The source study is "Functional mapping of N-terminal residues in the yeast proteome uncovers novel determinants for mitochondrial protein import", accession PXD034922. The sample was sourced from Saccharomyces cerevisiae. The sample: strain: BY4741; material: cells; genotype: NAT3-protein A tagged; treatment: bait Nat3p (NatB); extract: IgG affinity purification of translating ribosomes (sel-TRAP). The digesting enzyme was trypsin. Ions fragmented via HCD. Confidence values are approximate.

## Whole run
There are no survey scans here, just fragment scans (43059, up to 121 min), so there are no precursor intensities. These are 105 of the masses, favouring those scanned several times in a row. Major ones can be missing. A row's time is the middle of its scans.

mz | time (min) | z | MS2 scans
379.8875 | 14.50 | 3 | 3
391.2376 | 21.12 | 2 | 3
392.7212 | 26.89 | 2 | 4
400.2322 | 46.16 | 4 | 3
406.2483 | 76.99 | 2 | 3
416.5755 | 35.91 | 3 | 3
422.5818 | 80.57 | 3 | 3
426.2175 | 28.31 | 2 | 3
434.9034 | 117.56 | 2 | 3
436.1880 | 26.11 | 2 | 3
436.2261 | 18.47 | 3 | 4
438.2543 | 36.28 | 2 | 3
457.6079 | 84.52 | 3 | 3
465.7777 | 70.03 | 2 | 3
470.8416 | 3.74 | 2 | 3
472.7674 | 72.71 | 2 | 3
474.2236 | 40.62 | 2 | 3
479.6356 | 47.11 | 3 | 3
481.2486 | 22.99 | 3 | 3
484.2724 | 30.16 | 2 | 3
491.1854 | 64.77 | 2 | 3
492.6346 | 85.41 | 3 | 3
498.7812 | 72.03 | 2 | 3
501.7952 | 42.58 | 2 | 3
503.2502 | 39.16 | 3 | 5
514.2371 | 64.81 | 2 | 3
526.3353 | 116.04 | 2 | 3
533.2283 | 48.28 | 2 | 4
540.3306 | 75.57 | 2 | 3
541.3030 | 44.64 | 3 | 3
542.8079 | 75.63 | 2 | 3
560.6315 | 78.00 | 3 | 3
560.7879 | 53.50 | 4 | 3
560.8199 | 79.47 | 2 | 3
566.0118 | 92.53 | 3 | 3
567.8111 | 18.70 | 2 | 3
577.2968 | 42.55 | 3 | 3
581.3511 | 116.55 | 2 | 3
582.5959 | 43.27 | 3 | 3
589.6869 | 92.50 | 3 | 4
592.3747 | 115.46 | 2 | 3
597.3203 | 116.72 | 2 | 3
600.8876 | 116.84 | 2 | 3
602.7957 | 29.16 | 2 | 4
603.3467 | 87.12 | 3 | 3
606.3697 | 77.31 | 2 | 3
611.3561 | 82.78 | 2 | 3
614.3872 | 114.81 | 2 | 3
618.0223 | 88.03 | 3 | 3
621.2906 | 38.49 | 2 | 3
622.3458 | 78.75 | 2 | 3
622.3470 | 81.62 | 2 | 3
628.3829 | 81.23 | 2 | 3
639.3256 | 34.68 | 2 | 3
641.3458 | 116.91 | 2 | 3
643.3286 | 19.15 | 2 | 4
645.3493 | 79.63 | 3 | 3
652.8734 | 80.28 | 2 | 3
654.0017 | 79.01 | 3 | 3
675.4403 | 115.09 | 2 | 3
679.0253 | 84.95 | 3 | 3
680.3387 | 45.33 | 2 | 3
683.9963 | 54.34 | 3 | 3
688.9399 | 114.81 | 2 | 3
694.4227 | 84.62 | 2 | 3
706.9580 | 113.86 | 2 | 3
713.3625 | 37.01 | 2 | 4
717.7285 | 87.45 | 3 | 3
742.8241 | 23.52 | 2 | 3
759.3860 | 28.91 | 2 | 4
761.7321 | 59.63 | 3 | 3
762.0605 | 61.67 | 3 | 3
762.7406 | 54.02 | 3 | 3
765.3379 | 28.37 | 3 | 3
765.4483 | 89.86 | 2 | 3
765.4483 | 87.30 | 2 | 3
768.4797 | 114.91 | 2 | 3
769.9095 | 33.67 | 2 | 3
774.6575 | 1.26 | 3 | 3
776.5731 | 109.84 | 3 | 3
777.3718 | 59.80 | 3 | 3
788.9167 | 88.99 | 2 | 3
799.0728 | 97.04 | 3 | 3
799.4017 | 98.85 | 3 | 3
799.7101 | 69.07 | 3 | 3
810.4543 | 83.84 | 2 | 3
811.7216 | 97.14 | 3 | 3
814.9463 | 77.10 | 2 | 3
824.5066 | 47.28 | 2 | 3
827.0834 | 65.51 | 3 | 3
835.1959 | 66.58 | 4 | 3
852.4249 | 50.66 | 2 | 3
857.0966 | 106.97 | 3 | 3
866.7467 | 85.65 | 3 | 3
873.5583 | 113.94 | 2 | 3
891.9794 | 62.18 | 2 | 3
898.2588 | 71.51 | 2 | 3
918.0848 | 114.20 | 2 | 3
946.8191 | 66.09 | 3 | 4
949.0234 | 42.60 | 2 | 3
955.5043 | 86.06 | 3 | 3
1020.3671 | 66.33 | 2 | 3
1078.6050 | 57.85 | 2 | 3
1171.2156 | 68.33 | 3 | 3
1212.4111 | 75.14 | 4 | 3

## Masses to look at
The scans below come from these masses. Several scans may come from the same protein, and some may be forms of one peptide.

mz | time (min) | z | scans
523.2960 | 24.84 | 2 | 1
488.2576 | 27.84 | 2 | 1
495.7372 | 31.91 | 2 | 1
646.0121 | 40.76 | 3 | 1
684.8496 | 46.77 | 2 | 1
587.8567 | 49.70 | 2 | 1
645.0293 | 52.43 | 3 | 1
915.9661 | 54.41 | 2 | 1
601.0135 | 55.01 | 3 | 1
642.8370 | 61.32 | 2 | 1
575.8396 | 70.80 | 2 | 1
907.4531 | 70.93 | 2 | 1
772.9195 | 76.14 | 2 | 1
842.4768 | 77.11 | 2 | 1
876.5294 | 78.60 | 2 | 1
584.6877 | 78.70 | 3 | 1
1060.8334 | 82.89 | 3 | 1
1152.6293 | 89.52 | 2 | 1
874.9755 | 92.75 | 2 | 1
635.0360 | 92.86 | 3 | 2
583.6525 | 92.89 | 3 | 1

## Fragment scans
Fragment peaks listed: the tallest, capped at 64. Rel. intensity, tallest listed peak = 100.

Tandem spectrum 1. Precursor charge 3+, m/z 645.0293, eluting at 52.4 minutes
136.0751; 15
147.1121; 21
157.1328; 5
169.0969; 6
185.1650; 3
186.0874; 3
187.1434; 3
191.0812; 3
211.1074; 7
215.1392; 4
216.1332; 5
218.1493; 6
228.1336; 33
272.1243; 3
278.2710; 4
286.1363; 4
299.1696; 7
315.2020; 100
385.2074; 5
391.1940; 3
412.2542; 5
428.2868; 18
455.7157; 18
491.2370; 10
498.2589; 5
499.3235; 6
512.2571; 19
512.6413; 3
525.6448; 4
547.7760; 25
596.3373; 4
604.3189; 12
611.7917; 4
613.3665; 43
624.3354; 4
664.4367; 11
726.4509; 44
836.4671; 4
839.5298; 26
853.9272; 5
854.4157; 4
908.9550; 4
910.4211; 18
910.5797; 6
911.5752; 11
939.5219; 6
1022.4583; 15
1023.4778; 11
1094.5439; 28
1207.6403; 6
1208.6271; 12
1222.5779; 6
Candidate sequences:
1. SKVEHEAELALLNALPAK: 99%
From: Nuclear GTP-binding protein NUG1 (NUG1, P40010)
Ions assigned:
136.0751; 15 <unknown>
147.1121; 21 <y1>
157.1328; 5 <unknown>
169.0969; 6 <int PA>
185.1650; 3 <unknown>
186.0874; 3 <int NA>
187.1434; 3 <unknown>
191.0812; 3 <unknown>
211.1074; 7 <unknown>
215.1392; 4 <unknown>
216.1332; 5 <b2>
218.1493; 6 <y2>
228.1336; 33 <int LN>
272.1243; 3 <unknown>
278.2710; 4 <unknown>
286.1363; 4 <unknown>
299.1696; 7 <int LNA>
315.2020; 100 <b3>
385.2074; 5 <int AELA>
391.1940; 3 <b7^2>
412.2542; 5 <int ALLN>
428.2868; 18 <y4>
455.7157; 18 <b8^2>
491.2370; 10 <unknown>
498.2589; 5 <unknown>
499.3235; 6 <y5>
512.2571; 19 <b9^2>
512.6413; 3 <unknown>
525.6448; 4 <unknown>
547.7760; 25 <b10^2>
596.3373; 4 <y6-NH3>
604.3189; 12 <b11^2>
611.7917; 4 <unknown>
613.3665; 43 <y6>
624.3354; 4 <unknown>
664.4367; 11 <unknown>
726.4509; 44 <y7>
836.4671; 4 <unknown>
839.5298; 26 <y8>
853.9272; 5 <unknown>
854.4157; 4 <unknown>
908.9550; 4 <unknown>
910.4211; 18 <b8>
910.5797; 6 <y9>
911.5752; 11 <unknown>
939.5219; 6 <unknown>
1022.4583; 15 <unknown>
1023.4778; 11 <unknown>
1094.5439; 28 <b10>
1207.6403; 6 <b11>
1208.6271; 12 <unknown>
1222.5779; 6 <unknown>

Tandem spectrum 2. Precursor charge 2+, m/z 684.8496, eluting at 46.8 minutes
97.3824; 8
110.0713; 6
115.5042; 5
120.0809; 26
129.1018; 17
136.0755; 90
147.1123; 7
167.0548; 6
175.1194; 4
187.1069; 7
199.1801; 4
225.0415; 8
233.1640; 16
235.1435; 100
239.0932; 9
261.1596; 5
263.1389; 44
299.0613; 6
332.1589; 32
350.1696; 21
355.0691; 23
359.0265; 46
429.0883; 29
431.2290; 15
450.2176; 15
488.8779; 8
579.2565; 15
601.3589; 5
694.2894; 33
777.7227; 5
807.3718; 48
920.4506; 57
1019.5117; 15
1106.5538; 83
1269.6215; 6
Candidate sequences:
1. VYSVLLDETSDK: 99%
From: U3 small nucleolar RNA-associated protein 10 (UTP10, P42945)
Ions assigned:
97.3824; 8 <unknown>
110.0713; 6 <unknown>
115.5042; 5 <unknown>
120.0809; 26 <unknown>
129.1018; 17 <y1-H2O>
136.0755; 90 <imm(Y)>
147.1123; 7 <y1>
167.0548; 6 <unknown>
175.1194; 4 <unknown>
187.1069; 7 <int SV>
199.1801; 4 <unknown>
225.0415; 8 <unknown>
233.1640; 16 <unknown>
235.1435; 100 <a2>
239.0932; 9 <unknown>
261.1596; 5 <unknown>
263.1389; 44 <b2>
299.0613; 6 <unknown>
332.1589; 32 <b3-H2O>
350.1696; 21 <b3>
355.0691; 23 <unknown>
359.0265; 46 <unknown>
429.0883; 29 <unknown>
431.2290; 15 <b4-H2O>
450.2176; 15 <y4>
488.8779; 8 <unknown>
579.2565; 15 <y5>
601.3589; 5 <unknown>
694.2894; 33 <y6>
777.7227; 5 <unknown>
807.3718; 48 <y7>
920.4506; 57 <y8>
1019.5117; 15 <y9>
1106.5538; 83 <y10>
1269.6215; 6 <y11>

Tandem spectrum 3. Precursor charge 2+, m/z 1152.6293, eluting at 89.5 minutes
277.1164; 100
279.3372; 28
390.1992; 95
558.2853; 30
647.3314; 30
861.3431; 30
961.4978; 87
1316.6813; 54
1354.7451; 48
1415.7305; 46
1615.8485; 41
Candidate sequences:
1. FELISVSLVNQLSNIENSIGK: 90%
From: U3 small nucleolar RNA-associated protein 10 (UTP10, P42945)
Ions assigned:
277.1164; 100 <b2>
279.3372; 28 <unknown>
390.1992; 95 <b3>
558.2853; 30 <unknown>
647.3314; 30 <y6>
861.3431; 30 <unknown>
961.4978; 87 <y9>
1316.6813; 54 <y12>
1354.7451; 48 <unknown>
1415.7305; 46 <y13>
1615.8485; 41 <y15>

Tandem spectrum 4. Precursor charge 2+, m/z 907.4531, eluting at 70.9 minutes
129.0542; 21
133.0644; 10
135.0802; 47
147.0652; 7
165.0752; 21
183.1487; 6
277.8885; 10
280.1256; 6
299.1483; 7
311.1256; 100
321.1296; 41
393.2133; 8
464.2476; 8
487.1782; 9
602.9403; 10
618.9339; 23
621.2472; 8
Candidate sequences:
1. [-17.0265]-QAPIAANESTIVSEWSK: 60%
From: Nuclear GTP-binding protein NUG1 (NUG1, P40010), if the peptide is right
Ions assigned:
129.0542; 21 <unknown>
133.0644; 10 <unknown>
135.0802; 47 <unknown>
147.0652; 7 <unknown>
165.0752; 21 <unknown>
183.1487; 6 <unknown>
277.8885; 10 <unknown>
280.1256; 6 <b3>
299.1483; 7 <unknown>
311.1256; 100 <unknown>
321.1296; 41 <unknown>
393.2133; 8 <b4>
464.2476; 8 <b5>
487.1782; 9 <unknown>
602.9403; 10 <unknown>
618.9339; 23 <unknown>
621.2472; 8 <unknown>

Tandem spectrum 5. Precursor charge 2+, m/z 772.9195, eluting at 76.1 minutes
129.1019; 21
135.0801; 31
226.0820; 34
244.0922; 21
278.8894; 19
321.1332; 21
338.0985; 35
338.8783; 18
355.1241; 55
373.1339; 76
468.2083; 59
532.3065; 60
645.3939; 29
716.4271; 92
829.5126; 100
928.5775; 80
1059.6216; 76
Candidate sequences:
1. ENELMVLALSNLAK: 99%
From: Ribosome assembly protein RRB1 (RRB1, Q04225)
Ions assigned:
129.1019; 21 <y1-H2O>
135.0801; 31 <unknown>
226.0820; 34 <b2-H2O>
244.0922; 21 <b2>
278.8894; 19 <unknown>
321.1332; 21 <unknown>
338.0985; 35 <unknown>
338.8783; 18 <unknown>
355.1241; 55 <b3-H2O>
373.1339; 76 <b3>
468.2083; 59 <b4-H2O>
532.3065; 60 <y5>
645.3939; 29 <y6>
716.4271; 92 <y7>
829.5126; 100 <y8>
928.5775; 80 <y9>
1059.6216; 76 <y10>

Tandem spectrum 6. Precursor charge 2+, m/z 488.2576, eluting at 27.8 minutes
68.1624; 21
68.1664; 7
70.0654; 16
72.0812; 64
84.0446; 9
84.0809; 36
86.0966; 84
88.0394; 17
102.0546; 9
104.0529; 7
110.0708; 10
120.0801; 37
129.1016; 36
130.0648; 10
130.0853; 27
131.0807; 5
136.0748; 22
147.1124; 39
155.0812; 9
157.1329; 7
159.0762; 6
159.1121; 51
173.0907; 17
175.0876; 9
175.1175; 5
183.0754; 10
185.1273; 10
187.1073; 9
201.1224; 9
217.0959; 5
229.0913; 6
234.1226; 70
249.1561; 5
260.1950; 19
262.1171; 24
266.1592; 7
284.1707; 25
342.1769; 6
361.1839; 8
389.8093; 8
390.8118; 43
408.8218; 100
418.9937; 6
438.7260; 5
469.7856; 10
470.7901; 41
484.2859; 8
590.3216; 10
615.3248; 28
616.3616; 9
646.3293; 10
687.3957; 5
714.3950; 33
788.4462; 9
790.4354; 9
Candidate sequences:
1. NFVMSIHK: 99%
From: Protein SDA1 (SDA1, P53313)
Ions assigned:
68.1624; 21 <unknown>
68.1664; 7 <unknown>
70.0654; 16 <unknown>
72.0812; 64 <imm(V)>
84.0446; 9 <unknown>
84.0809; 36 <imm(K-NH3)>
86.0966; 84 <imm(L/I)>
88.0394; 17 <unknown>
102.0546; 9 <unknown>
104.0529; 7 <imm(M)>
110.0708; 10 <imm(H)>
120.0801; 37 <imm(F)>
129.1016; 36 <y1-H2O>
130.0648; 10 <unknown>
130.0853; 27 <y1-NH3>
131.0807; 5 <unknown>
136.0748; 22 <unknown>
147.1124; 39 <y1>
155.0812; 9 <unknown>
157.1329; 7 <unknown>
159.0762; 6 <unknown>
159.1121; 51 <unknown>
173.0907; 17 <unknown>
175.0876; 9 <unknown>
175.1175; 5 <unknown>
183.0754; 10 <unknown>
185.1273; 10 <unknown>
187.1073; 9 <unknown>
201.1224; 9 <int SI>
217.0959; 5 <unknown>
229.0913; 6 <unknown>
234.1226; 70 <a2>
249.1561; 5 <unknown>
260.1950; 19 <unknown>
262.1171; 24 <b2>
266.1592; 7 <y2-H2O>
284.1707; 25 <y2>
342.1769; 6 <unknown>
361.1839; 8 <b3>
389.8093; 8 <unknown>
390.8118; 43 <unknown>
408.8218; 100 <unknown>
418.9937; 6 <unknown>
438.7260; 5 <unknown>
469.7856; 10 <unknown>
470.7901; 41 <unknown>
484.2859; 8 <y4>
590.3216; 10 <unknown>
615.3248; 28 <y5>
616.3616; 9 <unknown>
646.3293; 10 <unknown>
687.3957; 5 <unknown>
714.3950; 33 <y6>
788.4462; 9 <unknown>
790.4354; 9 <unknown>

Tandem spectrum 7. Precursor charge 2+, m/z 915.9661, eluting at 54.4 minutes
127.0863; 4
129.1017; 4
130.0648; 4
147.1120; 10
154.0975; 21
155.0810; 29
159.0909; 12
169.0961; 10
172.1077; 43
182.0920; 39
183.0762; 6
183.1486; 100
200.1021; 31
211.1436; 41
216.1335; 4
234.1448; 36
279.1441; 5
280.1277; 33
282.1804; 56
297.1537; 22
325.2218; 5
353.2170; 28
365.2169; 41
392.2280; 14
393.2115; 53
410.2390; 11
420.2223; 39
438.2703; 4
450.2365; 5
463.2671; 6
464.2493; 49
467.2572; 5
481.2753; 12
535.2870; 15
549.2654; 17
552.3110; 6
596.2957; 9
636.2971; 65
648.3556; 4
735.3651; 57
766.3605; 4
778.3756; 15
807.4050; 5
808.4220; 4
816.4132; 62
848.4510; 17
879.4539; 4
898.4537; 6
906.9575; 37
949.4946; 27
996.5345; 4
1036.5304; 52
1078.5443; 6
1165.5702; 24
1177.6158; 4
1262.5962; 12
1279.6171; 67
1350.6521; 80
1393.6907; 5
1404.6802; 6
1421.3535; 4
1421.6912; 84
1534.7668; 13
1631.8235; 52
Candidate sequences:
1. QAPIAANESTIVSEWSK: 99%
From: Nuclear GTP-binding protein NUG1 (NUG1, P40010)
Ions assigned:
127.0863; 4 <unknown>
129.1017; 4 <y1-H2O>
130.0648; 4 <unknown>
147.1120; 10 <y1>
154.0975; 21 <unknown>
155.0810; 29 <unknown>
159.0909; 12 <imm(W)>
169.0961; 10 <int AP>
172.1077; 43 <a2>
182.0920; 39 <b2-H2O>
183.0762; 6 <b2-NH3>
183.1486; 100 <int PI-CO>
200.1021; 31 <b2>
211.1436; 41 <int PI>
216.1335; 4 <y2-H2O>
234.1448; 36 <y2>
279.1441; 5 <b3-H2O>
280.1277; 33 <b3-NH3>
282.1804; 56 <int API>
297.1537; 22 <b3>
325.2218; 5 <unknown>
353.2170; 28 <int APIA>
365.2169; 41 <unknown>
392.2280; 14 <b4-H2O>
393.2115; 53 <b4-NH3>
410.2390; 11 <b4>
420.2223; 39 <y3>
438.2703; 4 <unknown>
450.2365; 5 <unknown>
463.2671; 6 <b5-H2O>
464.2493; 49 <b5-NH3>
467.2572; 5 <int PIAAN>
481.2753; 12 <b5>
535.2870; 15 <b6-NH3>
549.2654; 17 <y4>
552.3110; 6 <b6>
596.2957; 9 <unknown>
636.2971; 65 <y5>
648.3556; 4 <unknown>
735.3651; 57 <y6>
766.3605; 4 <unknown>
778.3756; 15 <b8-NH3>
807.4050; 5 <y15-H2O^2>
808.4220; 4 <unknown>
816.4132; 62 <y15^2>
848.4510; 17 <y7>
879.4539; 4 <unknown>
898.4537; 6 <unknown>
906.9575; 37 <p-H2O^2>
949.4946; 27 <y8>
996.5345; 4 <unknown>
1036.5304; 52 <y9>
1078.5443; 6 <b11-H2O>
1165.5702; 24 <y10>
1177.6158; 4 <b12-H2O>
1262.5962; 12 <y11-NH3>
1279.6171; 67 <y11>
1350.6521; 80 <y12>
1393.6907; 5 <b14-H2O>
1404.6802; 6 <unknown>
1421.3535; 4 <unknown>
1421.6912; 84 <y13>
1534.7668; 13 <y14>
1631.8235; 52 <y15>

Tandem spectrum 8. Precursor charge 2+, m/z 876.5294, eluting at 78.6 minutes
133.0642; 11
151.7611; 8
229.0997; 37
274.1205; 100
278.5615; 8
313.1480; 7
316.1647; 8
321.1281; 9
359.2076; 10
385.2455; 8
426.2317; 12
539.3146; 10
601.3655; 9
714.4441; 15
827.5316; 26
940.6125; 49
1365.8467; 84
Candidate sequences:
1. AAMLPTNIILLQNLVK: 90%
From: Protein SDA1 (SDA1, P53313)
Ions assigned:
133.0642; 11 <unknown>
151.7611; 8 <unknown>
229.0997; 37 <unknown>
274.1205; 100 <b3>
278.5615; 8 <unknown>
313.1480; 7 <int PTN>
316.1647; 8 <int AML>
321.1281; 9 <unknown>
359.2076; 10 <unknown>
385.2455; 8 <unknown>
426.2317; 12 <int LPTN>
539.3146; 10 <int PTNII>
601.3655; 9 <y5>
714.4441; 15 <y6>
827.5316; 26 <y7>
940.6125; 49 <y8>
1365.8467; 84 <y12>

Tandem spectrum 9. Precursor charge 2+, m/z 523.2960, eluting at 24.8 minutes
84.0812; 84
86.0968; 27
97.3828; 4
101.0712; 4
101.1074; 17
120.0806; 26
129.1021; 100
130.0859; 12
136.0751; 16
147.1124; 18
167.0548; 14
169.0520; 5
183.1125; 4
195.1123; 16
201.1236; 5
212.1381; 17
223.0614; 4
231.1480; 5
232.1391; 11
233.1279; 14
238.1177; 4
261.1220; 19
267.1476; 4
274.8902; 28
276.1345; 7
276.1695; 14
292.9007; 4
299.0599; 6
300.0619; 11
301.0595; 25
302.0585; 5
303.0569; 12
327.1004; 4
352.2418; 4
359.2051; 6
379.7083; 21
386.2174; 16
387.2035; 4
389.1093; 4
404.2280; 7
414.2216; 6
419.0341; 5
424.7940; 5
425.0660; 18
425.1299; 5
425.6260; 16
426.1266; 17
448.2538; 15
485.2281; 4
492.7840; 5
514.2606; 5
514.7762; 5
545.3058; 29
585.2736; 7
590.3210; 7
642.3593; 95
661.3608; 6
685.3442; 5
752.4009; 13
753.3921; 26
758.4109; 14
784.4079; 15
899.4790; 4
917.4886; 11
Candidate sequences:
1. KFQPPPGFK: 99%
From: Small nuclear ribonucleoprotein-associated protein B (SMB1, P40018)
Ions assigned:
84.0812; 84 <imm(K-NH3)>
86.0968; 27 <unknown>
97.3828; 4 <unknown>
101.0712; 4 <imm(Q)>
101.1074; 17 <a1>
120.0806; 26 <imm(F)>
129.1021; 100 <y1-H2O>
130.0859; 12 <y1-NH3>
136.0751; 16 <unknown>
147.1124; 18 <y1>
167.0548; 14 <unknown>
169.0520; 5 <unknown>
183.1125; 4 <unknown>
195.1123; 16 <unknown>
201.1236; 5 <unknown>
212.1381; 17 <unknown>
223.0614; 4 <unknown>
231.1480; 5 <unknown>
232.1391; 11 <unknown>
233.1279; 14 <unknown>
238.1177; 4 <unknown>
261.1220; 19 <unknown>
267.1476; 4 <unknown>
274.8902; 28 <unknown>
276.1345; 7 <unknown>
276.1695; 14 <b2>
292.9007; 4 <unknown>
299.0599; 6 <unknown>
300.0619; 11 <unknown>
301.0595; 25 <unknown>
302.0585; 5 <unknown>
303.0569; 12 <unknown>
327.1004; 4 <unknown>
352.2418; 4 <unknown>
359.2051; 6 <unknown>
379.7083; 21 <unknown>
386.2174; 16 <b3-H2O>
387.2035; 4 <b3-NH3>
389.1093; 4 <unknown>
404.2280; 7 <b3>
414.2216; 6 <unknown>
419.0341; 5 <unknown>
424.7940; 5 <unknown>
425.0660; 18 <unknown>
425.1299; 5 <unknown>
425.6260; 16 <unknown>
426.1266; 17 <unknown>
448.2538; 15 <y4>
485.2281; 4 <unknown>
492.7840; 5 <unknown>
514.2606; 5 <unknown>
514.7762; 5 <p-NH3^2>
545.3058; 29 <y5>
585.2736; 7 <unknown>
590.3210; 7 <unknown>
642.3593; 95 <y6>
661.3608; 6 <unknown>
685.3442; 5 <unknown>
752.4009; 13 <b7>
753.3921; 26 <y7-NH3>
758.4109; 14 <unknown>
784.4079; 15 <unknown>
899.4790; 4 <b8>
917.4886; 11 <y8>

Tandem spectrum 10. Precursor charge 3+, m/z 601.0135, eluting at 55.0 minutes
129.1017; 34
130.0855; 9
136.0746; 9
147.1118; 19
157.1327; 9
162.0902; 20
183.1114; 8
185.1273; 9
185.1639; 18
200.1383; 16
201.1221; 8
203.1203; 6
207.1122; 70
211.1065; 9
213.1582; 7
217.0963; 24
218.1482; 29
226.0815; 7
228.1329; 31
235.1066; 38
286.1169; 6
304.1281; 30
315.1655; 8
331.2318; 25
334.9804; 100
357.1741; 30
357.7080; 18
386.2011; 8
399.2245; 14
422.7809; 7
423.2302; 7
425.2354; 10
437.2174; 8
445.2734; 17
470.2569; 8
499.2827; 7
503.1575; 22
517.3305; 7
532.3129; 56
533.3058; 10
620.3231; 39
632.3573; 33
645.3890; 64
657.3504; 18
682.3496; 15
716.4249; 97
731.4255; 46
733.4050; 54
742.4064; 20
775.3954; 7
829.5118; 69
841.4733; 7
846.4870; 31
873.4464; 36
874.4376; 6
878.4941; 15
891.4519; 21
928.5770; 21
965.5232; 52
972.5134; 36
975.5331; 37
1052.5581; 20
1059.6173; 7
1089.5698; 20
Compared with scan 5, this peptide measures about 256.19 Da heavier. Shared peaks include that scan's y6, y7, y8, y9 and y10.
Candidate sequences:
1. KKENELMVLALSNLAK: 99%
From: Ribosome assembly protein RRB1 (RRB1, Q04225)
Ions assigned:
129.1017; 34 <b2^2>
130.0855; 9 <y1-NH3>
136.0746; 9 <unknown>
147.1118; 19 <y1>
157.1327; 9 <unknown>
162.0902; 20 <unknown>
183.1114; 8 <unknown>
185.1273; 9 <unknown>
185.1639; 18 <unknown>
200.1383; 16 <y2-H2O>
201.1221; 8 <y2-NH3>
203.1203; 6 <unknown>
207.1122; 70 <unknown>
211.1065; 9 <unknown>
213.1582; 7 <unknown>
217.0963; 24 <unknown>
218.1482; 29 <y2>
226.0815; 7 <unknown>
228.1329; 31 <unknown>
235.1066; 38 <unknown>
286.1169; 6 <unknown>
304.1281; 30 <unknown>
315.1655; 8 <b5^2>
331.2318; 25 <y3>
334.9804; 100 <unknown>
357.1741; 30 <int NEL>
357.7080; 18 <unknown>
386.2011; 8 <int ALSN>
399.2245; 14 <unknown>
422.7809; 7 <unknown>
423.2302; 7 <unknown>
425.2354; 10 <unknown>
437.2174; 8 <unknown>
445.2734; 17 <y4>
470.2569; 8 <unknown>
499.2827; 7 <unknown>
503.1575; 22 <unknown>
517.3305; 7 <unknown>
532.3129; 56 <unknown>
533.3058; 10 <unknown>
620.3231; 39 <unknown>
632.3573; 33 <unknown>
645.3890; 64 <y6>
657.3504; 18 <unknown>
682.3496; 15 <unknown>
716.4249; 97 <y7>
731.4255; 46 <unknown>
733.4050; 54 <unknown>
742.4064; 20 <b6>
775.3954; 7 <unknown>
829.5118; 69 <y8>
841.4733; 7 <unknown>
846.4870; 31 <unknown>
873.4464; 36 <b7>
874.4376; 6 <unknown>
878.4941; 15 <unknown>
891.4519; 21 <unknown>
928.5770; 21 <y9>
965.5232; 52 <unknown>
972.5134; 36 <b8>
975.5331; 37 <unknown>
1052.5581; 20 <unknown>
1059.6173; 7 <y10>
1089.5698; 20 <unknown>

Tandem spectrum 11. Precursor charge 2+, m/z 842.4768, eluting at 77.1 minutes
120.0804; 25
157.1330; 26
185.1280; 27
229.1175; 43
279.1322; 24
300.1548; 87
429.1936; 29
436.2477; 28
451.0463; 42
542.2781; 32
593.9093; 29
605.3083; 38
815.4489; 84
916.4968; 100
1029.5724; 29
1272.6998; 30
Candidate sequences:
1. AIDIELLTPIESLEK: 99%
From: Cullin-3 (CUL3, P53202)
Ions assigned:
120.0804; 25 <unknown>
157.1330; 26 <a2>
185.1280; 27 <b2>
229.1175; 43 <int ID>
279.1322; 24 <unknown>
300.1548; 87 <b3>
429.1936; 29 <unknown>
436.2477; 28 <unknown>
451.0463; 42 <unknown>
542.2781; 32 <b5>
593.9093; 29 <unknown>
605.3083; 38 <y5>
815.4489; 84 <y7>
916.4968; 100 <y8>
1029.5724; 29 <y9>
1272.6998; 30 <unknown>

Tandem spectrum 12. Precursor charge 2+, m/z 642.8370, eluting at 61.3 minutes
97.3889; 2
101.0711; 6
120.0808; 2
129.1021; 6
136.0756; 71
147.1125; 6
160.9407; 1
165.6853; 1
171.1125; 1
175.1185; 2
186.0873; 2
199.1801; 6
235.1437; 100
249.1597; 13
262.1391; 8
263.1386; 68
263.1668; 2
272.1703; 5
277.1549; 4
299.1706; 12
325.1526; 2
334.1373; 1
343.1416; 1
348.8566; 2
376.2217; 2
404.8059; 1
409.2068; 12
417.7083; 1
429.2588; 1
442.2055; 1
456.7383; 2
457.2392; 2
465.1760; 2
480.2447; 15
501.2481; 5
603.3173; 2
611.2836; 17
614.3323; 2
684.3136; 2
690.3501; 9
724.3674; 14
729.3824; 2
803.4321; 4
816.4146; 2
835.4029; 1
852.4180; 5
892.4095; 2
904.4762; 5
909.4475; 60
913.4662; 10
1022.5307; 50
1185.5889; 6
Candidate sequences:
1. VYIGQLMAFDK: 99%
From: Small nuclear ribonucleoprotein-associated protein B (SMB1, P40018)
Ions assigned:
97.3889; 2 <unknown>
101.0711; 6 <imm(Q)>
120.0808; 2 <imm(F)>
129.1021; 6 <y1-H2O>
136.0756; 71 <imm(Y)>
147.1125; 6 <y1>
160.9407; 1 <unknown>
165.6853; 1 <unknown>
171.1125; 1 <int IG>
175.1185; 2 <unknown>
186.0873; 2 <int GQ>
199.1801; 6 <unknown>
235.1437; 100 <a2>
249.1597; 13 <int YI-CO>
262.1391; 8 <y2>
263.1386; 68 <b2>
263.1668; 2 <unknown>
272.1703; 5 <unknown>
277.1549; 4 <int YI>
299.1706; 12 <int IGQ>
325.1526; 2 <unknown>
334.1373; 1 <int AFD>
343.1416; 1 <unknown>
348.8566; 2 <unknown>
376.2217; 2 <b3>
404.8059; 1 <unknown>
409.2068; 12 <y3>
417.7083; 1 <y7-H2O^2>
429.2588; 1 <unknown>
442.2055; 1 <unknown>
456.7383; 2 <unknown>
457.2392; 2 <unknown>
465.1760; 2 <int MAFD>
480.2447; 15 <y4>
501.2481; 5 <unknown>
603.3173; 2 <unknown>
611.2836; 17 <y5>
614.3323; 2 <unknown>
684.3136; 2 <unknown>
690.3501; 9 <unknown>
724.3674; 14 <y6>
729.3824; 2 <unknown>
803.4321; 4 <unknown>
816.4146; 2 <unknown>
835.4029; 1 <y7-NH3>
852.4180; 5 <y7>
892.4095; 2 <unknown>
904.4762; 5 <unknown>
909.4475; 60 <y8>
913.4662; 10 <unknown>
1022.5307; 50 <y9>
1185.5889; 6 <y10>

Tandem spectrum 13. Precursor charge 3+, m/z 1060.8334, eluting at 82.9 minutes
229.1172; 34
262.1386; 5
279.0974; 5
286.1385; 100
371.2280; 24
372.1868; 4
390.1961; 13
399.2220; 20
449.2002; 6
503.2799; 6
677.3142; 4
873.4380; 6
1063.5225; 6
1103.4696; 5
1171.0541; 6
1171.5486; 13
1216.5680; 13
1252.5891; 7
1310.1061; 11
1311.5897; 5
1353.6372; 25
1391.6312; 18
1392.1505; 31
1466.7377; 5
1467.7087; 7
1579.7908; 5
Candidate sequences:
1. DLGIYDYTDSDLETLIHLDDNANAIQDK: 99%
From: Repressible alkaline phosphatase (PHO8, P11491)
Ions assigned:
229.1172; 34 <b2>
262.1386; 5 <y2>
279.0974; 5 <int YD>
286.1385; 100 <b3>
371.2280; 24 <a4>
372.1868; 4 <y3-H2O>
390.1961; 13 <y3>
399.2220; 20 <b4>
449.2002; 6 <int GIYD>
503.2799; 6 <y4>
677.3142; 4 <b6>
873.4380; 6 <y8>
1063.5225; 6 <unknown>
1103.4696; 5 <unknown>
1171.0541; 6 <y21^2>
1171.5486; 13 <y21^2 isotope>
1216.5680; 13 <y11>
1252.5891; 7 <y22^2>
1310.1061; 11 <y23^2>
1311.5897; 5 <unknown>
1353.6372; 25 <y12>
1391.6312; 18 <y24^2>
1392.1505; 31 <unknown>
1466.7377; 5 <unknown>
1467.7087; 7 <unknown>
1579.7908; 5 <y14>

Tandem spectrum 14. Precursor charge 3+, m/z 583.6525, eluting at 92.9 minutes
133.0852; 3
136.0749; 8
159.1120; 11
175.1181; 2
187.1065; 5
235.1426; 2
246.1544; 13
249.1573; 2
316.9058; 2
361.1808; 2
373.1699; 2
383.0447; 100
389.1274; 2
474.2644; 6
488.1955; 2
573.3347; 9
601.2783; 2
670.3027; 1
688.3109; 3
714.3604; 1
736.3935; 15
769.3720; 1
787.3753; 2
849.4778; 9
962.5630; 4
Candidate sequences:
1. SVIDASDVILYVLDAR: 99%
From: Nuclear GTP-binding protein NUG1 (NUG1, P40010)
Ions assigned:
133.0852; 3 <unknown>
136.0749; 8 <imm(Y)>
159.1120; 11 <a2>
175.1181; 2 <y1>
187.1065; 5 <b2>
235.1426; 2 <unknown>
246.1544; 13 <y2>
249.1573; 2 <unknown>
316.9058; 2 <unknown>
361.1808; 2 <y3>
373.1699; 2 <int ASDV>
383.0447; 100 <unknown>
389.1274; 2 <int DASD>
474.2644; 6 <y4>
488.1955; 2 <unknown>
573.3347; 9 <y5>
601.2783; 2 <unknown>
670.3027; 1 <b7-H2O>
688.3109; 3 <b7>
714.3604; 1 <unknown>
736.3935; 15 <y6>
769.3720; 1 <b8-H2O>
787.3753; 2 <b8>
849.4778; 9 <y7>
962.5630; 4 <y8>

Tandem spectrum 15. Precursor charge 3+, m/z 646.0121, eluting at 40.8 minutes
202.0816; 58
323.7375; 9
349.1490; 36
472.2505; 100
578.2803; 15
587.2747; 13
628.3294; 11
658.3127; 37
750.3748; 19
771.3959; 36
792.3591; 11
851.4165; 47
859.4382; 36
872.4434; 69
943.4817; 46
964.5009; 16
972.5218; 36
Candidate sequences:
1. RNYPQSILLTTATQSSR: 90%
From: Ribosome assembly protein RRB1 (RRB1, Q04225)
Ions assigned:
202.0816; 58 <unknown>
323.7375; 9 <unknown>
349.1490; 36 <unknown>
472.2505; 100 <unknown>
578.2803; 15 <unknown>
587.2747; 13 <unknown>
628.3294; 11 <unknown>
658.3127; 37 <unknown>
750.3748; 19 <y7>
771.3959; 36 <unknown>
792.3591; 11 <unknown>
851.4165; 47 <y8>
859.4382; 36 <b7>
872.4434; 69 <b16-H2O^2>
943.4817; 46 <unknown>
964.5009; 16 <y9>
972.5218; 36 <b8>

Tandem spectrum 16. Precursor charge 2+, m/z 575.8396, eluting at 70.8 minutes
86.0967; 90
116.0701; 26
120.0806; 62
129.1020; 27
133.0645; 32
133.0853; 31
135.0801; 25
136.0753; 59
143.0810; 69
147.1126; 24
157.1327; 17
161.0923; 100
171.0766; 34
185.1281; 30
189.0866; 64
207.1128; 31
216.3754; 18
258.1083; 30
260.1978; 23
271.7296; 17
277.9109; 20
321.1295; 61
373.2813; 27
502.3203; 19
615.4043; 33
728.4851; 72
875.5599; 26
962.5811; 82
Candidate sequences:
1. STSFLLEILK: 99%
From: Protein SOV1, mitochondrial (SOV1, Q04748)
Ions assigned:
86.0967; 90 <imm(L/I)>
116.0701; 26 <unknown>
120.0806; 62 <imm(F)>
129.1020; 27 <y1-H2O>
133.0645; 32 <unknown>
133.0853; 31 <unknown>
135.0801; 25 <unknown>
136.0753; 59 <unknown>
143.0810; 69 <unknown>
147.1126; 24 <y1>
157.1327; 17 <unknown>
161.0923; 100 <a2>
171.0766; 34 <b2-H2O>
185.1281; 30 <unknown>
189.0866; 64 <b2>
207.1128; 31 <unknown>
216.3754; 18 <unknown>
258.1083; 30 <b3-H2O>
260.1978; 23 <y2>
271.7296; 17 <unknown>
277.9109; 20 <unknown>
321.1295; 61 <unknown>
373.2813; 27 <y3>
502.3203; 19 <y4>
615.4043; 33 <y5>
728.4851; 72 <y6>
875.5599; 26 <y7>
962.5811; 82 <y8>

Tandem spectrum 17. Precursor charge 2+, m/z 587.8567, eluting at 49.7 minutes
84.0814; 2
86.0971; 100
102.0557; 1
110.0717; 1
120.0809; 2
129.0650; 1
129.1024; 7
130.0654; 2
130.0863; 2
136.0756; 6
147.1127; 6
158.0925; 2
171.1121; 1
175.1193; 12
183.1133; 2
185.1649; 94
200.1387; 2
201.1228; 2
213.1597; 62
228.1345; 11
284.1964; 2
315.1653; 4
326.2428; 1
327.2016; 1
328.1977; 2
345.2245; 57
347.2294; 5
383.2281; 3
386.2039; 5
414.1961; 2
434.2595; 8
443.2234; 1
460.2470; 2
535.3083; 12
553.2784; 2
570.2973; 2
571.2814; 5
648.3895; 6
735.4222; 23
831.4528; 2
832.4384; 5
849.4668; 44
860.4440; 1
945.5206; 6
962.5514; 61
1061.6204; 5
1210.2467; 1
Candidate sequences:
1. LVINSLTSSLK: 99%
From: U3 small nucleolar RNA-associated protein 10 (UTP10, P42945)
Ions assigned:
84.0814; 2 <imm(K-NH3)>
86.0971; 100 <imm(L/I)>
102.0557; 1 <unknown>
110.0717; 1 <unknown>
120.0809; 2 <unknown>
129.0650; 1 <unknown>
129.1024; 7 <y1-H2O>
130.0654; 2 <unknown>
130.0863; 2 <y1-NH3>
136.0756; 6 <unknown>
147.1127; 6 <y1>
158.0925; 2 <unknown>
171.1121; 1 <unknown>
175.1193; 12 <unknown>
183.1133; 2 <int SL-H2O>
185.1649; 94 <a2>
200.1387; 2 <int IN-CO>
201.1228; 2 <int SL>
213.1597; 62 <b2>
228.1345; 11 <int IN>
284.1964; 2 <unknown>
315.1653; 4 <int INS>
326.2428; 1 <b3>
327.2016; 1 <int VIN>
328.1977; 2 <unknown>
345.2245; 57 <unknown>
347.2294; 5 <y3>
383.2281; 3 <unknown>
386.2039; 5 <unknown>
414.1961; 2 <unknown>
434.2595; 8 <y4>
443.2234; 1 <unknown>
460.2470; 2 <unknown>
535.3083; 12 <y5>
553.2784; 2 <unknown>
570.2973; 2 <unknown>
571.2814; 5 <unknown>
648.3895; 6 <y6>
735.4222; 23 <y7>
831.4528; 2 <y8-H2O>
832.4384; 5 <y8-NH3>
849.4668; 44 <y8>
860.4440; 1 <unknown>
945.5206; 6 <y9-NH3>
962.5514; 61 <y9>
1061.6204; 5 <y10>
1210.2467; 1 <unknown>

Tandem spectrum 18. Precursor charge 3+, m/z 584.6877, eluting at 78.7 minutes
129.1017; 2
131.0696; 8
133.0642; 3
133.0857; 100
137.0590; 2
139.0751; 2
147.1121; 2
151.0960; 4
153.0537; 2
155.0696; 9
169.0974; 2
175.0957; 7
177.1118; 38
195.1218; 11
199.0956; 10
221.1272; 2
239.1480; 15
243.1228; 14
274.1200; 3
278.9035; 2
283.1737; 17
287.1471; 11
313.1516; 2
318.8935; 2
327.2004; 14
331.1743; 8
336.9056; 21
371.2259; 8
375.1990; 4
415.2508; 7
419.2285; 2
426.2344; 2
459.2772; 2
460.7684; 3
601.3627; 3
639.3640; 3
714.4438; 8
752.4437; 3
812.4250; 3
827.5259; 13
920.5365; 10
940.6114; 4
Same neutral mass as scan 8, at another charge and at about the same time. Recurring here: that scan's b3, y5, y6, y7 and y8.
Candidate sequences:
1. AAMLPTNIILLQNLVK: 90%
From: Protein SDA1 (SDA1, P53313)
Ions assigned:
129.1017; 2 <y1-H2O>
131.0696; 8 <unknown>
133.0642; 3 <unknown>
133.0857; 100 <unknown>
137.0590; 2 <unknown>
139.0751; 2 <unknown>
147.1121; 2 <y1>
151.0960; 4 <unknown>
153.0537; 2 <unknown>
155.0696; 9 <unknown>
169.0974; 2 <unknown>
175.0957; 7 <unknown>
177.1118; 38 <unknown>
195.1218; 11 <unknown>
199.0956; 10 <unknown>
221.1272; 2 <unknown>
239.1480; 15 <unknown>
243.1228; 14 <unknown>
274.1200; 3 <b3>
278.9035; 2 <unknown>
283.1737; 17 <unknown>
287.1471; 11 <unknown>
313.1516; 2 <unknown>
318.8935; 2 <unknown>
327.2004; 14 <unknown>
331.1743; 8 <unknown>
336.9056; 21 <unknown>
371.2259; 8 <unknown>
375.1990; 4 <unknown>
415.2508; 7 <unknown>
419.2285; 2 <unknown>
426.2344; 2 <unknown>
459.2772; 2 <unknown>
460.7684; 3 <unknown>
601.3627; 3 <y5>
639.3640; 3 <unknown>
714.4438; 8 <y6>
752.4437; 3 <unknown>
812.4250; 3 <b8>
827.5259; 13 <y7>
920.5365; 10 <unknown>
940.6114; 4 <y8>

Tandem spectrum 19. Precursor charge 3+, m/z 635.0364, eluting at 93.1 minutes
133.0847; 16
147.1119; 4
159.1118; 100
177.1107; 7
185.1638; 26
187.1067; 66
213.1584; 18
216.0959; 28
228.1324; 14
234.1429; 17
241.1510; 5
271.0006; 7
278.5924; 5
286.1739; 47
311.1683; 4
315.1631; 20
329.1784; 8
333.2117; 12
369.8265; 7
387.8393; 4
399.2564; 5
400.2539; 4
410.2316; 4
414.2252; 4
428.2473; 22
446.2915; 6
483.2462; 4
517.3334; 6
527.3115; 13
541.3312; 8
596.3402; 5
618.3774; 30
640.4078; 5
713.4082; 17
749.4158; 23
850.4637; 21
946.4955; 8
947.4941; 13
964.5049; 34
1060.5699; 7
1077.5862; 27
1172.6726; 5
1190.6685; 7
Candidate sequences:
1. SVVISQVILNTMTALVSK: 99%
From: U3 small nucleolar RNA-associated protein 10 (UTP10, P42945)
Ions assigned:
133.0847; 16 <unknown>
147.1119; 4 <y1>
159.1118; 100 <a2>
177.1107; 7 <unknown>
185.1638; 26 <int VI-CO>
187.1067; 66 <b2>
213.1584; 18 <int VI>
216.0959; 28 <int SQ>
228.1324; 14 <int QV>
234.1429; 17 <y2>
241.1510; 5 <unknown>
271.0006; 7 <unknown>
278.5924; 5 <unknown>
286.1739; 47 <b3>
311.1683; 4 <int ISQ-H2O>
315.1631; 20 <int SQV>
329.1784; 8 <int ISQ>
333.2117; 12 <y3>
369.8265; 7 <unknown>
387.8393; 4 <unknown>
399.2564; 5 <b4>
400.2539; 4 <unknown>
410.2316; 4 <unknown>
414.2252; 4 <unknown>
428.2473; 22 <int VISQ>
446.2915; 6 <y4>
483.2462; 4 <unknown>
517.3334; 6 <y5>
527.3115; 13 <unknown>
541.3312; 8 <unknown>
596.3402; 5 <b6-H2O>
618.3774; 30 <y6>
640.4078; 5 <unknown>
713.4082; 17 <b7>
749.4158; 23 <y7>
850.4637; 21 <y8>
946.4955; 8 <y9-H2O>
947.4941; 13 <unknown>
964.5049; 34 <y9>
1060.5699; 7 <y10-NH3>
1077.5862; 27 <y10>
1172.6726; 5 <y11-H2O>
1190.6685; 7 <y11>

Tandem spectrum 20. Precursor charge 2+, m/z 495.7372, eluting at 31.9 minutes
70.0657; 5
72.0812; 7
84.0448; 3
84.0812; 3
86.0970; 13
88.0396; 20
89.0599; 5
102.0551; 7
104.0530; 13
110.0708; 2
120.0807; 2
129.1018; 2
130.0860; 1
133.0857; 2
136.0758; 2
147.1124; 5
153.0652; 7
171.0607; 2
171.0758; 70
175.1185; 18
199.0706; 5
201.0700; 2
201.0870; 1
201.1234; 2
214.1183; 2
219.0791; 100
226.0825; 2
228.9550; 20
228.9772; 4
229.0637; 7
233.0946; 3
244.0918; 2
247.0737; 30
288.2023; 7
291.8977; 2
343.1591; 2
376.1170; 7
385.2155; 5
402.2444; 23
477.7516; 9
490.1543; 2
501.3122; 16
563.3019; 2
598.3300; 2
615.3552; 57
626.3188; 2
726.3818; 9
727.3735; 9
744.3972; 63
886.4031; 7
Candidate sequences:
1. DMENVNLR: 99%
From: U3 small nucleolar RNA-associated protein 10 (UTP10, P42945)
Ions assigned:
70.0657; 5 <unknown>
72.0812; 7 <imm(V)>
84.0448; 3 <imm(E-H2O)>
84.0812; 3 <unknown>
86.0970; 13 <imm(L/I)>
88.0396; 20 <a1>
89.0599; 5 <unknown>
102.0551; 7 <imm(E)>
104.0530; 13 <imm(M)>
110.0708; 2 <unknown>
120.0807; 2 <unknown>
129.1018; 2 <unknown>
130.0860; 1 <unknown>
133.0857; 2 <unknown>
136.0758; 2 <unknown>
147.1124; 5 <unknown>
153.0652; 7 <unknown>
171.0607; 2 <unknown>
171.0758; 70 <unknown>
175.1185; 18 <y1>
199.0706; 5 <unknown>
201.0700; 2 <unknown>
201.0870; 1 <unknown>
201.1234; 2 <unknown>
214.1183; 2 <int NV>
219.0791; 100 <a2>
226.0825; 2 <int EN-H2O>
228.9550; 20 <unknown>
228.9772; 4 <unknown>
229.0637; 7 <b2-H2O>
233.0946; 3 <unknown>
244.0918; 2 <int EN>
247.0737; 30 <b2>
288.2023; 7 <y2>
291.8977; 2 <unknown>
343.1591; 2 <int ENV>
376.1170; 7 <b3>
385.2155; 5 <y3-NH3>
402.2444; 23 <y3>
477.7516; 9 <unknown>
490.1543; 2 <b4>
501.3122; 16 <y4>
563.3019; 2 <unknown>
598.3300; 2 <y5-NH3>
615.3552; 57 <y5>
626.3188; 2 <unknown>
726.3818; 9 <y6-H2O>
727.3735; 9 <y6-NH3>
744.3972; 63 <y6>
886.4031; 7 <unknown>

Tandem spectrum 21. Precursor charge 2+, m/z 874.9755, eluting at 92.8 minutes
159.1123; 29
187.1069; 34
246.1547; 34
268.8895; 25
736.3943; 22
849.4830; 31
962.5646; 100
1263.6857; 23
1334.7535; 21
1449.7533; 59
The same neutral mass as scan 14, at another charge and at about the same time. Recurring here: scan 14's b2, y2, y6, y7 and y8.
Candidate sequences:
1. SVIDASDVILYVLDAR: 99%
From: Nuclear GTP-binding protein NUG1 (NUG1, P40010)
Ions assigned:
159.1123; 29 <a2>
187.1069; 34 <b2>
246.1547; 34 <y2>
268.8895; 25 <unknown>
736.3943; 22 <y6>
849.4830; 31 <y7>
962.5646; 100 <y8>
1263.6857; 23 <y11>
1334.7535; 21 <unknown>
1449.7533; 59 <y13>

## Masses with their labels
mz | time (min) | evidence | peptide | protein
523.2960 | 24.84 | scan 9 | KFQPPPGFK | SMB1
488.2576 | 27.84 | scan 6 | NFVMSIHK | SDA1
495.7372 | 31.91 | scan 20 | DMENVNLR | UTP10
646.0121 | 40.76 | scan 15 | RNYPQSILLTTATQSSR | RRB1
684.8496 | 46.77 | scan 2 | VYSVLLDETSDK | UTP10
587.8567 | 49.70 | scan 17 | LVINSLTSSLK | UTP10
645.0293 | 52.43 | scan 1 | SKVEHEAELALLNALPAK | NUG1
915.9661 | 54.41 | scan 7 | QAPIAANESTIVSEWSK | NUG1
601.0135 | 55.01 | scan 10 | KKENELMVLALSNLAK | RRB1
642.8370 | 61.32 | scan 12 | VYIGQLMAFDK | SMB1
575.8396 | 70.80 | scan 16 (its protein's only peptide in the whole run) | STSFLLEILK | SOV1 (rests on one peptide)
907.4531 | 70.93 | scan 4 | [-17.0265]-QAPIAANESTIVSEWSK (uncertain) | NUG1, if the peptide is right
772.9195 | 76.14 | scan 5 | ENELMVLALSNLAK | RRB1
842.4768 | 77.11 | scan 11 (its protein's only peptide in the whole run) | AIDIELLTPIESLEK | CUL3 (rests on one peptide)
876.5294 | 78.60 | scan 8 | AAMLPTNIILLQNLVK | SDA1
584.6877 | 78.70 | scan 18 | AAMLPTNIILLQNLVK | SDA1
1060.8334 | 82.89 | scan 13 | DLGIYDYTDSDLETLIHLDDNANAIQDK | PHO8
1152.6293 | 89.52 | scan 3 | FELISVSLVNQLSNIENSIGK | UTP10
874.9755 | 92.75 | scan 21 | SVIDASDVILYVLDAR | NUG1
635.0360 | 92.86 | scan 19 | SVVISQVILNTMTALVSK | UTP10
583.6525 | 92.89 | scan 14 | SVIDASDVILYVLDAR | NUG1

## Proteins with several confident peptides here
- Scans 1, 7, 14 and 21: 3 peptides of Nuclear GTP-binding protein NUG1 (NUG1, P40010). These scans cover residues 171-186, 350-367 and 478-494 of its 520 residues. Scan 4 may belong here too.
- Scans 2, 3, 17, 19 and 20: 5 peptides of U3 small nucleolar RNA-associated protein 10 (UTP10, P42945). These scans cover residues 1162-1173, 1302-1319, 1612-1619, 1621-1631 and 1644-1664 of its 1769 residues.
- Scans 5, 10 and 15: 3 peptides of Ribosome assembly protein RRB1 (RRB1, Q04225). These scans cover residues 145-177 of its 511 residues.
- Scans 6, 8 and 18: 2 peptides of Protein SDA1 (SDA1, P53313). These scans cover residues 7-22 and 730-737 of its 767 residues.
- Scans 9 and 12: 2 peptides of Small nuclear ribonucleoprotein-associated protein B (SMB1, P40018). These scans cover residues 29-39 and 186-194 of its 196 residues.